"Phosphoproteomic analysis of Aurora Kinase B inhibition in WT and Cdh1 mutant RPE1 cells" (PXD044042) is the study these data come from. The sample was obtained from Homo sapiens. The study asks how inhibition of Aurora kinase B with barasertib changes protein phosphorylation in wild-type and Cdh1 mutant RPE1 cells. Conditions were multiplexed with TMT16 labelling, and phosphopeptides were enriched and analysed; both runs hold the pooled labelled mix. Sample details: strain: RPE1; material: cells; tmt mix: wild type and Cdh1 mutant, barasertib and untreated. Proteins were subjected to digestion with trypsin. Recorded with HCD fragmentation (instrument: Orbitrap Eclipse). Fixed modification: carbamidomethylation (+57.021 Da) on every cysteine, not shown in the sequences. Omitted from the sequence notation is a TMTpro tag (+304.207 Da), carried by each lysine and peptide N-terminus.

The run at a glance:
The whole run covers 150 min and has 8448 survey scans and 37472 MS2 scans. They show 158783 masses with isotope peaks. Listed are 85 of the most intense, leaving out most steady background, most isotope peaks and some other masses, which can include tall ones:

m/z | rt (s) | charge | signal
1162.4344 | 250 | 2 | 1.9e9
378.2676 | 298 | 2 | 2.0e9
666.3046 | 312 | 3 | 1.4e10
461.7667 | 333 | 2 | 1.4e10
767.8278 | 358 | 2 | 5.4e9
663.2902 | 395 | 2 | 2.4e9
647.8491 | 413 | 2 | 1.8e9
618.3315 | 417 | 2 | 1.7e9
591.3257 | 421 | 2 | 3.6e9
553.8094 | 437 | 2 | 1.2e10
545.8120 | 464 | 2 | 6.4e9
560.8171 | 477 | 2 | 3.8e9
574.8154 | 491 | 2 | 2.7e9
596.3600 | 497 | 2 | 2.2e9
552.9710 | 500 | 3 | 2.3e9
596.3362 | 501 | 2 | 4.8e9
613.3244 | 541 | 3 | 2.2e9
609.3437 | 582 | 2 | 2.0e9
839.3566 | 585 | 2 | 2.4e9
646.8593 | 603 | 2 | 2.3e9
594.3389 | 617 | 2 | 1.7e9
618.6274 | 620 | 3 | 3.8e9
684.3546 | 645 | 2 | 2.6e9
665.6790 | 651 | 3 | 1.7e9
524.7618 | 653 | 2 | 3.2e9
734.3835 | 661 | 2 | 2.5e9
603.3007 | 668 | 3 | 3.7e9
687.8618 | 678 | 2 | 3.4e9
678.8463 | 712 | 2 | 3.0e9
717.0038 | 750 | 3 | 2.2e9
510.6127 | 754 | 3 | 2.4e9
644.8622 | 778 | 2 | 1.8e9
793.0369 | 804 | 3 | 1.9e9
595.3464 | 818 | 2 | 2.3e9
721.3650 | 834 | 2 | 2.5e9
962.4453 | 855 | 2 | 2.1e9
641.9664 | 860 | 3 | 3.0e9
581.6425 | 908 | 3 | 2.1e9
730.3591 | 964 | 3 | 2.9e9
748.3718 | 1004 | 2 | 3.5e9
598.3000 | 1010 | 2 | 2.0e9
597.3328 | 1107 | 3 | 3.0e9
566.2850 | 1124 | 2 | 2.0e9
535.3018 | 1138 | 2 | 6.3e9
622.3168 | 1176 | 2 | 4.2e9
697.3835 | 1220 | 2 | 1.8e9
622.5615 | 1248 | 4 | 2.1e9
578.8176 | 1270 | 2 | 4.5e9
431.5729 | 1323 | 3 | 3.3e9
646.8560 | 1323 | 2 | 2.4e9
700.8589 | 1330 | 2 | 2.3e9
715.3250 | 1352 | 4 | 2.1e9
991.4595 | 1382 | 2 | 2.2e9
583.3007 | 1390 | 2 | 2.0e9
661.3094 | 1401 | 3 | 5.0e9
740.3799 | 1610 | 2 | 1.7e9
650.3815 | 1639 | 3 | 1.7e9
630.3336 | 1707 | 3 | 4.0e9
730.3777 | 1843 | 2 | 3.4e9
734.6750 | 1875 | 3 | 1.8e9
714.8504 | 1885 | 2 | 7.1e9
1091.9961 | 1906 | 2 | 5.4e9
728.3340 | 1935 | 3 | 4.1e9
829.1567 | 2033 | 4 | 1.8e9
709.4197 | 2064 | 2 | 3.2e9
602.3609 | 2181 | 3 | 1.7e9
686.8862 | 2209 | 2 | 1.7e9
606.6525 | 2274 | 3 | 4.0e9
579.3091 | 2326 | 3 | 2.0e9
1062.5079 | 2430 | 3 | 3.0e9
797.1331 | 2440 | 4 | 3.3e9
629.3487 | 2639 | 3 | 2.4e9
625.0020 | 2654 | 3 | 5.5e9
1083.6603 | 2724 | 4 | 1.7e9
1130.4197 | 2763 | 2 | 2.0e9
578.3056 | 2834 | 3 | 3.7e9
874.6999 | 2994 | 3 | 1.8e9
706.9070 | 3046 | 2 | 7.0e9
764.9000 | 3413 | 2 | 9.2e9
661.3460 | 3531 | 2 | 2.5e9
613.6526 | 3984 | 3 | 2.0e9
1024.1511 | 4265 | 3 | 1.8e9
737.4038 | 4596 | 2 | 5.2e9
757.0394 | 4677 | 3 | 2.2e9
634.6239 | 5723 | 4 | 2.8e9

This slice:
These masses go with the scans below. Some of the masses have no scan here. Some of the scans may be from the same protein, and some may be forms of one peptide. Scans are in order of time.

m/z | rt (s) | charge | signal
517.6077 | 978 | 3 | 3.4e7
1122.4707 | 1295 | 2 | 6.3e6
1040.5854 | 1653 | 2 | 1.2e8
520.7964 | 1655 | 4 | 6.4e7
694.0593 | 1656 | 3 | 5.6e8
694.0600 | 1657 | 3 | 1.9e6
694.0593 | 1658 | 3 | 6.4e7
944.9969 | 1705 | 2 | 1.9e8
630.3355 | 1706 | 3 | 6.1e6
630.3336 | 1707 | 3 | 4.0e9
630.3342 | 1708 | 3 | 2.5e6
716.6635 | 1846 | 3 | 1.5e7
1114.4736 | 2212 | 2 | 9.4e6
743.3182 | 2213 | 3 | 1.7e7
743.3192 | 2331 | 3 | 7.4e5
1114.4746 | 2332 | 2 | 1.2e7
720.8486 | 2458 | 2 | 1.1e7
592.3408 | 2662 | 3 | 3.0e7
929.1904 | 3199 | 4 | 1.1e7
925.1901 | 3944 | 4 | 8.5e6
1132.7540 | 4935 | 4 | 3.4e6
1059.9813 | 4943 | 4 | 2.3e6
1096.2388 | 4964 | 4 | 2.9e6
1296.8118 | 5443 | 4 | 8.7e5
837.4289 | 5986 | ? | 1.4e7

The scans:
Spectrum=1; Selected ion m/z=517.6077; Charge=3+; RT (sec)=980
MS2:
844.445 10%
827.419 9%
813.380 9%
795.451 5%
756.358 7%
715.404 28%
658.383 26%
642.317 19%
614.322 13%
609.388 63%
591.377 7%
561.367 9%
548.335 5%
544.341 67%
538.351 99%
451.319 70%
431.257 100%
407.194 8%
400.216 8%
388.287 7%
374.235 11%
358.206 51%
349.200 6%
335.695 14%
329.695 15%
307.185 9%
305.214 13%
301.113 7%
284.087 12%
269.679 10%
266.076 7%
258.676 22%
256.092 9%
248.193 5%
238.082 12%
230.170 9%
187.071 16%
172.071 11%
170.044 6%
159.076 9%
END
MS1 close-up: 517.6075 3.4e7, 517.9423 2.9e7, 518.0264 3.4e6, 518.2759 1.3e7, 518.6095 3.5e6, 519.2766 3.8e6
ID: S[Phospho]GLNGEASK (prob. 0.99)
Identified fragments:
451.319 y1
538.351 y2
269.679 y2^2
609.388 y3
795.451 y5
642.317 b3
756.358 b4
813.380 b5
591.377 y3-18
431.257 b2-98
544.341 b3-98
658.383 b4-98
715.404 b5-98
844.445 b6-98
614.322 a3
159.076 AS internal
172.071 NG internal
187.071 GE internal
301.113 NGE internal
305.214 whole tag

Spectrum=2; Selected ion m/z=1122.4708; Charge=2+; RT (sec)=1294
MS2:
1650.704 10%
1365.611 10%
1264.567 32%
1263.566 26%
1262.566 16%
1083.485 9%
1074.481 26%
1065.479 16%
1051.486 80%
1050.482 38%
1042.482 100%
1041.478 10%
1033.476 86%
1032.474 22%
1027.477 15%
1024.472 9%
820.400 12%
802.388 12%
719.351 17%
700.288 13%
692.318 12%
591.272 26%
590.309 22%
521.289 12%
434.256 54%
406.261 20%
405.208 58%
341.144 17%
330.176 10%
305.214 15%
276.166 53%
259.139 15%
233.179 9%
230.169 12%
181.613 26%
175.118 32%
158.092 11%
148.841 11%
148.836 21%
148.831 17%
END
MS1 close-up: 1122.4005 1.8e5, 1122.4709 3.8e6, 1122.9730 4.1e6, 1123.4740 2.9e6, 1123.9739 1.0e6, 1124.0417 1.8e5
ID: ESS[Phospho]ETPDQFM[Oxidation]TADETR (prob. 0.55); ESSET[Phospho]PDQFM[Oxidation]TADETR (prob. 0.35)
Identified fragments (first sequence):
175.118 y1
276.166 y2
405.208 y3
591.272 y5
692.318 y6
434.256 b1
521.289 b2
158.092 y1-17
259.139 y2-17
1050.482 y9-64
1262.566 y11-64
590.309 b3-98
719.351 b4-98
820.400 b5-98
1032.474 b7-98
406.261 a1
341.144 PDQ internal
305.214 whole tag

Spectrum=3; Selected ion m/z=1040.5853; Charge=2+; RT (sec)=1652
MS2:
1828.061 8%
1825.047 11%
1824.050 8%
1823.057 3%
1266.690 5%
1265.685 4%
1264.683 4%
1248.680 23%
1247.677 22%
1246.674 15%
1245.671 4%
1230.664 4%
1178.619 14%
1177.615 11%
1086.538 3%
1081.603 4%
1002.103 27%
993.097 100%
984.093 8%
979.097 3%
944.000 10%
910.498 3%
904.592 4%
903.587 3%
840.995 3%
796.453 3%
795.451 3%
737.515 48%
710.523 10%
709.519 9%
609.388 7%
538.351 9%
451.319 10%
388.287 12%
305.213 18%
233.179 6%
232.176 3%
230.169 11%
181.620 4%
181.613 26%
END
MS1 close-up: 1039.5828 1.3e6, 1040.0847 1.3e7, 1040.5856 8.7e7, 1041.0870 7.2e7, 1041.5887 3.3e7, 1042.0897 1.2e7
Compared with scan 1, this peptide measures about 529.35 Da heavier. The peaks in common include scan 1's y1, y2, y3 and y5.
ID: KPS[Phospho]GLNGEASK (prob. 0.99)
Identified fragments:
451.319 y1
538.351 y2
609.388 y3
795.451 y5
737.515 b1
1245.671 y10-98
903.587 b3-98
709.519 a1
305.213 whole tag

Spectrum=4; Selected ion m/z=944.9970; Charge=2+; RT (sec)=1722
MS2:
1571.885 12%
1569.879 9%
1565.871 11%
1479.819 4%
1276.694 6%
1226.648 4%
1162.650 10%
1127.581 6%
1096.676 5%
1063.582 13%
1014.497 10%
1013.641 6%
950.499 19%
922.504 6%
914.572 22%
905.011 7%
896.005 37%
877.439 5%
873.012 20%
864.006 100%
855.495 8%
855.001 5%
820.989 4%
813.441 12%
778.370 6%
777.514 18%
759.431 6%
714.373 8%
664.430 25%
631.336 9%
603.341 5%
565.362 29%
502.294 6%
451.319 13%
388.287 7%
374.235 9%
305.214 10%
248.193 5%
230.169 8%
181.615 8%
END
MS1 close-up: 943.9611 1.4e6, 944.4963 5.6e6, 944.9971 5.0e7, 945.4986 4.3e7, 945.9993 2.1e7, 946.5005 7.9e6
ID: S[Phospho]QEM[Oxidation]VHLVNK (prob. 0.99)
Identified fragments:
451.319 y1
565.362 y2
664.430 y3
777.514 y4
914.572 y5
1013.641 y6
1096.676 y7-64
502.294 b2-98
631.336 b3-98
778.370 b4-98
877.439 b5-98
1014.497 b6-98
1127.581 b7-98
1226.648 b8-98
896.005 parent-98^2
305.214 whole tag

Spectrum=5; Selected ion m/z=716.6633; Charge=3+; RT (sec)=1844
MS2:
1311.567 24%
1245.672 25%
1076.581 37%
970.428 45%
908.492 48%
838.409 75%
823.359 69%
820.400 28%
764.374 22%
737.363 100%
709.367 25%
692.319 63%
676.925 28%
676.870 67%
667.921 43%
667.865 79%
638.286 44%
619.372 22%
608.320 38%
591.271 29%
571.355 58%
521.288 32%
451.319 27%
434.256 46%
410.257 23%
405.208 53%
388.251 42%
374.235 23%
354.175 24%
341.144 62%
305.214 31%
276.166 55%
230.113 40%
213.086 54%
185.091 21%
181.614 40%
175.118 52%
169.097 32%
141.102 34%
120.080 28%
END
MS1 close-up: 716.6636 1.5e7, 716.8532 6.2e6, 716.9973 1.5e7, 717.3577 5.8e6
ID: ESSETPDQFMTADETR (prob. 0.99)
Identified fragments:
175.118 y1
276.166 y2
405.208 y3
591.271 y5
692.319 y6
823.359 y7
970.428 y8
434.256 b1
521.288 b2
608.320 b3
737.363 b4
838.409 b5
820.400 b5-18
709.367 a4
185.091 PD-28 internal
213.086 PD internal
341.144 PDQ internal
120.080 imm(F)
305.214 whole tag

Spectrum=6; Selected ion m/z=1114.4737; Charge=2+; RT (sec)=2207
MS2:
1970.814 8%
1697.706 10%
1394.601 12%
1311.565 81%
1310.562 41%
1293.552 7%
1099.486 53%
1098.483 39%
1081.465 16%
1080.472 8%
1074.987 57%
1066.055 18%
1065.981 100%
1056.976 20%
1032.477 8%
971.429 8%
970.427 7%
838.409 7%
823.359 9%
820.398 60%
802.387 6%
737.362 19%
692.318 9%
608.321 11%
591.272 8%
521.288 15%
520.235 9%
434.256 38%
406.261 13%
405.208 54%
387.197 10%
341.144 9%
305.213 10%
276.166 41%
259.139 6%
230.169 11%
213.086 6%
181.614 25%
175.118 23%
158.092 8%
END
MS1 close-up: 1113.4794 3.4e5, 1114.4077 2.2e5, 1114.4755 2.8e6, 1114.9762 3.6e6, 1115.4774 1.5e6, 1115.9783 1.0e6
Against scan 5, this peptide measures about 79.96 Da heavier. Recurring here: that scan's b4, y1, y2, y3, y5, y6, y7 and y8.
ID: ESSET[Phospho]PDQFMTADETR (prob. 0.99)
Identified fragments:
175.118 y1
276.166 y2
405.208 y3
520.235 y4
591.272 y5
692.318 y6
823.359 y7
970.427 y8
1098.483 y9
1310.562 y11
434.256 b1
521.288 b2
608.321 b3
737.362 b4
158.092 y1-17
259.139 y2-17
387.197 y3-18
1080.472 y9-18
1081.465 y9-17
820.398 b5-98
1032.477 b7-98
406.261 a1
213.086 PD internal
341.144 PDQ internal
305.213 whole tag
971.429 y8 isotope
1099.486 y9 isotope

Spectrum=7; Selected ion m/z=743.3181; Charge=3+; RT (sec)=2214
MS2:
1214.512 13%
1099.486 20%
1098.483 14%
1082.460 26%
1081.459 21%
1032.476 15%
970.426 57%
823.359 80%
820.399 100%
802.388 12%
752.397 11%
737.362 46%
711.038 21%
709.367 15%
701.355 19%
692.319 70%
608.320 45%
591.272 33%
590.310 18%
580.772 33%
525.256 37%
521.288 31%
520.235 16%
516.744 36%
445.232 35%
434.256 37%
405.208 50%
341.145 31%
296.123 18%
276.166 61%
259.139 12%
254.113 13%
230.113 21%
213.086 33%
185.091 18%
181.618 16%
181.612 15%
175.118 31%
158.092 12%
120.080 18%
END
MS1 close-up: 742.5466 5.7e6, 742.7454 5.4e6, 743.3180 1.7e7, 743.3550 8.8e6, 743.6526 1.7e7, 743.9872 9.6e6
The same neutral mass as scan 6, in a different charge state and at about the same time. Shared peaks include that scan's y2, y3, y4, y5, y6, y7, y8 and y9.
ID: ESSET[Phospho]PDQFMTADETR (prob. 0.99)
Identified fragments:
175.118 y1
276.166 y2
405.208 y3
520.235 y4
591.272 y5
692.319 y6
823.359 y7
970.426 y8
1098.483 y9
434.256 b1
521.288 b2
608.320 b3
737.362 b4
158.092 y1-17
259.139 y2-17
1081.459 y9-17
590.310 b3-18
820.399 b5-98
1032.476 b7-98
709.367 a4
185.091 PD-28 internal
213.086 PD internal
341.145 PDQ internal
120.080 imm(F)
1082.460 y9-17 isotope

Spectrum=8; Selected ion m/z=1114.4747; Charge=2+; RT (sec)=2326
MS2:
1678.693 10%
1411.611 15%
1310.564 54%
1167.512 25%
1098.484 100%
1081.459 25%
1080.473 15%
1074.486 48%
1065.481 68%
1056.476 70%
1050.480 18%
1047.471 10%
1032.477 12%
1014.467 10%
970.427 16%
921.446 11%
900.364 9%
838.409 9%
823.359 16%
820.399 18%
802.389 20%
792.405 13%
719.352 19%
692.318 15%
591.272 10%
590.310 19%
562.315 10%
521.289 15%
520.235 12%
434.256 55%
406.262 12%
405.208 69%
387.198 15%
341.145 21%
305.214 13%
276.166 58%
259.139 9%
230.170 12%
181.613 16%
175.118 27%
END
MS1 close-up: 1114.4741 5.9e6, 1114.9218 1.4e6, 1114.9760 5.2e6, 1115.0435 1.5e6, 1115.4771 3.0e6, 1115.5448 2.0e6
Same precursor as scan 6, but 2 min later. A modification may sit on another residue here, which would move the fragments between the two sites. Recurring here: scan 6's y3, y4, y5, y6, y7, y8, y9 and y11.
ID: ESS[Phospho]ETPDQFMTADETR (prob. 0.95)
Identified fragments:
175.118 y1
276.166 y2
405.208 y3
520.235 y4
591.272 y5
692.318 y6
823.359 y7
970.427 y8
1098.484 y9
1310.564 y11
1411.611 y12
434.256 b1
521.289 b2
259.139 y2-17
387.198 y3-18
1080.473 y9-18
1081.459 y9-17
590.310 b3-98
719.352 b4-98
820.399 b5-98
900.364 b5-18
1032.477 b7-98
406.262 a1
1065.481 parent-98^2
341.145 PDQ internal
305.214 whole tag

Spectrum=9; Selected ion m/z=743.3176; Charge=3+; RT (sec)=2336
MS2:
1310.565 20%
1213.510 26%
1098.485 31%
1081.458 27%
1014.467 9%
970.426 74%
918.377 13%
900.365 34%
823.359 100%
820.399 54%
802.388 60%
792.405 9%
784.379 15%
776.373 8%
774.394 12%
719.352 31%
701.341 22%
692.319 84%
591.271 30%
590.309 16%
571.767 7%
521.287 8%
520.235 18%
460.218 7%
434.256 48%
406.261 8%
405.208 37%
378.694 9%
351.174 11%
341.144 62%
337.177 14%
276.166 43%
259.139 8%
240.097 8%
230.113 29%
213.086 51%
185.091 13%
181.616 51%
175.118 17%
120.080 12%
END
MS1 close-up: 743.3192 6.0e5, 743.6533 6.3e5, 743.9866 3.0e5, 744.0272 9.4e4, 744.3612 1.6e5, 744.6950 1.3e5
Same precursor as scan 7, but 2 min later. A modification may sit on another residue here, which would move the fragments between the two sites. Shared peaks include that scan's y2, y3, y4, y5, y6, y7, y8 and y9.
ID: ESS[Phospho]ETPDQFMTADETR (prob. 0.95)
Identified fragments:
175.118 y1
276.166 y2
405.208 y3
520.235 y4
591.271 y5
692.319 y6
823.359 y7
970.426 y8
1098.485 y9
1213.510 y10
1310.565 y11
434.256 b1
521.287 b2
918.377 b5
259.139 y2-17
1081.458 y9-17
590.309 b3-98
719.352 b4-98
820.399 b5-98
900.365 b5-18
406.261 a1
185.091 PD-28 internal
213.086 PD internal
341.144 PDQ internal
120.080 imm(F)

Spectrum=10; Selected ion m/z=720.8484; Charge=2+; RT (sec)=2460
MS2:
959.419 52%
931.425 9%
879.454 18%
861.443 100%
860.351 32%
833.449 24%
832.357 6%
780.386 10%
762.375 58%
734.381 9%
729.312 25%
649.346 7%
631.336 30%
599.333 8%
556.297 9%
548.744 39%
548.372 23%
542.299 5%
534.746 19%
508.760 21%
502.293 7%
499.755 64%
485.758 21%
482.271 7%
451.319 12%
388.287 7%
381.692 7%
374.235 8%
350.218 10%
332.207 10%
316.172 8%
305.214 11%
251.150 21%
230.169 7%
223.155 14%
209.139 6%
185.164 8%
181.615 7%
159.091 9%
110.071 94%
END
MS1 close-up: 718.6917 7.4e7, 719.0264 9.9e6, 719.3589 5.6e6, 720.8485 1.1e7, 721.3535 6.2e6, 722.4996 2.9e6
ID: S[Phospho]QEMVHLVN (prob. 0.99)
Identified fragments:
482.271 y4
729.312 b3
860.351 b4
959.419 b5
548.744 b6^2
502.293 b2-98
631.336 b3-98
762.375 b4-98
861.443 b5-98
499.755 b6-98^2
556.297 b7-98^2
832.357 a4
931.425 a5
223.155 HL-28 internal
251.150 HL internal
350.218 VHL internal
110.071 imm(H)
305.214 whole tag

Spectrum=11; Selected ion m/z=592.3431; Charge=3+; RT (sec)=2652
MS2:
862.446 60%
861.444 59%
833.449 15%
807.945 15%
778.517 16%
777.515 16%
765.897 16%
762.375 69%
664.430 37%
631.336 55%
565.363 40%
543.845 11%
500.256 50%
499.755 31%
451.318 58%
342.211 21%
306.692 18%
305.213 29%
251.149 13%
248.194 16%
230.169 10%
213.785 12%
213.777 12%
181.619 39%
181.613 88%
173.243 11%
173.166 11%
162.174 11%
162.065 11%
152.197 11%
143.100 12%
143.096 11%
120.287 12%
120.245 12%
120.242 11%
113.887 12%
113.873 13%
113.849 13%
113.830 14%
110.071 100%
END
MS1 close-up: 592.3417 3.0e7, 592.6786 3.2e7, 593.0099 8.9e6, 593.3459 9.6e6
Against scan 4, the neutral mass is about 113.97 Da lighter. Recurring here: that scan's y1, y2, y3 and y4.
ID: S[Dehydrated]QEMVHLVNK (prob. 0.80); SQE[Dehydrated]MVHLVNK (prob. 0.10)
Identified fragments (first sequence):
451.318 y1
565.363 y2
664.430 y3
777.515 y4
631.336 b3
762.375 b4
861.444 b5
499.755 b6^2
833.449 a5
251.149 HL internal
110.071 imm(H)
305.213 whole tag
862.446 b5 isotope

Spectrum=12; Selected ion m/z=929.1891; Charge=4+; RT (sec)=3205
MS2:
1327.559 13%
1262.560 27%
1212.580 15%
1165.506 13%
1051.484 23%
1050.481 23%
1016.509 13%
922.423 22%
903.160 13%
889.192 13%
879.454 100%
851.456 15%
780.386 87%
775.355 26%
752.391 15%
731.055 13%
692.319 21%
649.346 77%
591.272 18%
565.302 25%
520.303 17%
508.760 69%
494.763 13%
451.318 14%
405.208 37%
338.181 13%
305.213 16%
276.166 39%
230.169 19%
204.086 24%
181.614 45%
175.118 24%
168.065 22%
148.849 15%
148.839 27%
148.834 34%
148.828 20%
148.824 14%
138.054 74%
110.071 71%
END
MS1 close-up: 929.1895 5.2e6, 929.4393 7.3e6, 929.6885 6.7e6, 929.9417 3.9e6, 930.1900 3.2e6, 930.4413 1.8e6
ID: SQEMVHLVNKESSET[Phospho]PDQFM[Oxidation]TADETR (prob. 0.50); SQEMVHLVNKES[Phospho]SETPDQFM[Oxidation]TADETR (prob. 0.20); SQEMVHLVNKESS[Phospho]ETPDQFM[Oxidation]TADETR (prob. 0.20)
Identified fragments (first sequence):
175.118 y1
276.166 y2
405.208 y3
591.272 y5
692.319 y6
520.303 b2
649.346 b3
780.386 b4
879.454 b5
1016.509 b6
508.760 b6^2
565.302 b7^2
775.355 y7-64
922.423 y8-64
1050.481 y9-64
1165.506 y10-64
1262.560 y11-64
752.391 a4
851.456 a5
110.071 imm(H)
305.213 whole tag
1051.484 y9-64 isotope

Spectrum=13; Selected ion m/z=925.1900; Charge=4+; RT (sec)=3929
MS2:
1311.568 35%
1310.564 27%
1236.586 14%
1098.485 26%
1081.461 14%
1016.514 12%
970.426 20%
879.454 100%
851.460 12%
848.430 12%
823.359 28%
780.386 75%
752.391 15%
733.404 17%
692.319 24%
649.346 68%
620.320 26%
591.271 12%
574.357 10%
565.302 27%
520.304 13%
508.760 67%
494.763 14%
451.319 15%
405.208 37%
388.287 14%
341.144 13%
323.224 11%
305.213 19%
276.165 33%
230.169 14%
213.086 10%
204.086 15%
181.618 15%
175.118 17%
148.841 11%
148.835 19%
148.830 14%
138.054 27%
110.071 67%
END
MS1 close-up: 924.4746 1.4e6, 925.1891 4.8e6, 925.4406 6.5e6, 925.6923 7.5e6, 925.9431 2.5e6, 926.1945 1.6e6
Relative to scan 8, the neutral mass is about 1469.80 Da heavier. The peaks in common include that scan's y2, y3, y5, y6, y7, y8, y9 and y11.
ID: SQEMVHLVNKESSET[Phospho]PDQFMTADETR (prob. 0.55); SQEMVHLVNKES[Phospho]SETPDQFMTADETR (prob. 0.25); SQEMVHLVNKESS[Phospho]ETPDQFMTADETR (prob. 0.20)
Identified fragments (first sequence):
175.118 y1
276.165 y2
405.208 y3
591.271 y5
692.319 y6
823.359 y7
970.426 y8
1098.485 y9
1310.564 y11
520.304 b2
649.346 b3
780.386 b4
879.454 b5
1016.514 b6
508.760 b6^2
565.302 b7^2
1081.461 y9-17
752.391 a4
851.460 a5
213.086 PD internal
341.144 PDQ internal
110.071 imm(H)
305.213 whole tag
1311.568 y11 isotope

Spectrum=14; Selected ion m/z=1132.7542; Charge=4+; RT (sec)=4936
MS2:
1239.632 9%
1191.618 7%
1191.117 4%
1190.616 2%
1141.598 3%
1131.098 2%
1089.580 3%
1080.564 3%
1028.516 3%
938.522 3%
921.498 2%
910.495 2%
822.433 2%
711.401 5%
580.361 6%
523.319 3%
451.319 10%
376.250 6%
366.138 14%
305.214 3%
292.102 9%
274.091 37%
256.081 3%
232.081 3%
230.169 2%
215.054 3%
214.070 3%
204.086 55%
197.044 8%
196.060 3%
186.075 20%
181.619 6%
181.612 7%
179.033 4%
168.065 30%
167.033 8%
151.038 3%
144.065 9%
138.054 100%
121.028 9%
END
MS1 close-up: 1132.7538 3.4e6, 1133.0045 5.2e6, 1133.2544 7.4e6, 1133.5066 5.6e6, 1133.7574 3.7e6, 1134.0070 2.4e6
ID: no confident match

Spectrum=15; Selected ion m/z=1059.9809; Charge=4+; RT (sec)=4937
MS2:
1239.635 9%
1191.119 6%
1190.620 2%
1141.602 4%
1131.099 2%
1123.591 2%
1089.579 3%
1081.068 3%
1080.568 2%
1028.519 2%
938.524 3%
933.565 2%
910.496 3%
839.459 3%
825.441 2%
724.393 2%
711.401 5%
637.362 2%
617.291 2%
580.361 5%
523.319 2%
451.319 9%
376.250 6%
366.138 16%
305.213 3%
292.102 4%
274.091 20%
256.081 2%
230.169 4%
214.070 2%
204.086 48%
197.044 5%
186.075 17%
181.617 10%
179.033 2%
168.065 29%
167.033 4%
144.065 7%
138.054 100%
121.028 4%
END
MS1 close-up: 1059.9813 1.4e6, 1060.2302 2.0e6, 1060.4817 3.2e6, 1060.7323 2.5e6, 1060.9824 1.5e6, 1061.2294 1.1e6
ID: unknown

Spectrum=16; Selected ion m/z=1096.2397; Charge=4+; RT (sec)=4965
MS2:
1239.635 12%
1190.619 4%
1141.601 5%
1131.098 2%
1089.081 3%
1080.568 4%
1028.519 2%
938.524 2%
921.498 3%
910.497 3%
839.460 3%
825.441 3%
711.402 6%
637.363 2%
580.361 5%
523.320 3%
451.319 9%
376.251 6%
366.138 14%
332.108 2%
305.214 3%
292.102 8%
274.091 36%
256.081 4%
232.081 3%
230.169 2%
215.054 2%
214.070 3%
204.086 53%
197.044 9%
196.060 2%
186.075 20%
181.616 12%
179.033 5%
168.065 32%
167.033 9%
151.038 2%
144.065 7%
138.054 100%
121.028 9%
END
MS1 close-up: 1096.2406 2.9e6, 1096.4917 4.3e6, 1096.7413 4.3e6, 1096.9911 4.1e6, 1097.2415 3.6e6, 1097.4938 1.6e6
ID: AFN[Glycan:HexNAc4Hex5NeuAc2]STLPTMAQMEK (prob. 0.90)
Identified fragments:
451.319 y1
580.361 y2
711.402 y3
839.460 y4
910.497 y5
1239.635 y8
376.251 b1
523.320 b2
637.363 b3
825.441 b5
938.524 b6
921.498 b6-17
138.054 HexNAc fragment
144.065 HexNAc fragment
168.065 HexNAc-2H2O
186.075 HexNAc-H2O
204.086 HexNAc
274.091 NeuAc-H2O
292.102 NeuAc
366.138 HexHexNAc
1089.081 Y0^2
1190.619 Y1^2
305.214 whole tag

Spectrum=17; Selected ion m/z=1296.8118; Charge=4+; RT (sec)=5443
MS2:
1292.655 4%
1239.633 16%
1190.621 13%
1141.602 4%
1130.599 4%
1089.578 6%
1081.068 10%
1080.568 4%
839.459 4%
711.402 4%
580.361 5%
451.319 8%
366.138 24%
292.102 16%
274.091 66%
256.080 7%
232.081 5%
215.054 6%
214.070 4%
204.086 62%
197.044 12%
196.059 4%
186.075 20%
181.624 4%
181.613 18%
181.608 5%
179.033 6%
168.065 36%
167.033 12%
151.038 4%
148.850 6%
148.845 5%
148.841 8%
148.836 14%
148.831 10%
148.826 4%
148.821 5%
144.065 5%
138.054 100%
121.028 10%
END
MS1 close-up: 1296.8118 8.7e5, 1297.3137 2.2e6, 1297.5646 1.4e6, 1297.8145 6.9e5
ID: no reliable match

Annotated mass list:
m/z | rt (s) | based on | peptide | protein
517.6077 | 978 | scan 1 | S[Phospho]GLNGEASK | CD44
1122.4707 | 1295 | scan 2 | ESS[Phospho]ETPDQFM[Oxidation]TADETR (site uncertain) | CD44
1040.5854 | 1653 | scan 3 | KPS[Phospho]GLNGEASK | CD44
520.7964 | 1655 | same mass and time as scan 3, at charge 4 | KPS[Phospho]GLNGEASK | CD44
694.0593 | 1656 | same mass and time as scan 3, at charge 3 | KPS[Phospho]GLNGEASK | CD44
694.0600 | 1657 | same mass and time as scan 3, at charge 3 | KPS[Phospho]GLNGEASK | CD44
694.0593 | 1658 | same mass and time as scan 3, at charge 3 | KPS[Phospho]GLNGEASK | CD44
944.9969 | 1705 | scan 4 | S[Phospho]QEM[Oxidation]VHLVNK | CD44
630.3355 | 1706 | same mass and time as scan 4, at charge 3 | S[Phospho]QEM[Oxidation]VHLVNK | CD44
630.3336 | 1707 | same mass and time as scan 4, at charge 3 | S[Phospho]QEM[Oxidation]VHLVNK | CD44
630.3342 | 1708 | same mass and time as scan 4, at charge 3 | S[Phospho]QEM[Oxidation]VHLVNK | CD44
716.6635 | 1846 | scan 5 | ESSETPDQFMTADETR | CD44
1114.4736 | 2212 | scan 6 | ESSET[Phospho]PDQFMTADETR | CD44
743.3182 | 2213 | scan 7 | ESSET[Phospho]PDQFMTADETR | CD44
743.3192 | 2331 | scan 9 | ESS[Phospho]ETPDQFMTADETR | CD44
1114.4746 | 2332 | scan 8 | ESS[Phospho]ETPDQFMTADETR | CD44
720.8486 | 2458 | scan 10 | S[Phospho]QEMVHLVN | CD44
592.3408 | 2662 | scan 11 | S[Dehydrated]QEMVHLVNK (site uncertain) | CD44
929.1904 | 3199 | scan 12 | SQEMVHLVNKESSET[Phospho]PDQFM[Oxidation]TADETR (site uncertain) | CD44
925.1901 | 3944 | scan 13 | SQEMVHLVNKESSET[Phospho]PDQFMTADETR (site uncertain) | CD44
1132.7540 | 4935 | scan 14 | not assigned | -
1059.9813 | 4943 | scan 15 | not assigned | -
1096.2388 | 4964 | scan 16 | AFN[Glycan:HexNAc4Hex5NeuAc2]STLPTMAQMEK | CD44
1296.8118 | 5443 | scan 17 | not assigned | -
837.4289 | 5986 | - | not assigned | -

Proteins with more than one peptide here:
- Scans 1, 2, 3, 4, 5, 6, 7, 8, 9, 10, 11, 12, 13 and 16: 7 peptides of CD44 antigen (CD44, P16070). These scans cover residues 55-68 and 695-731 of its 742 residues.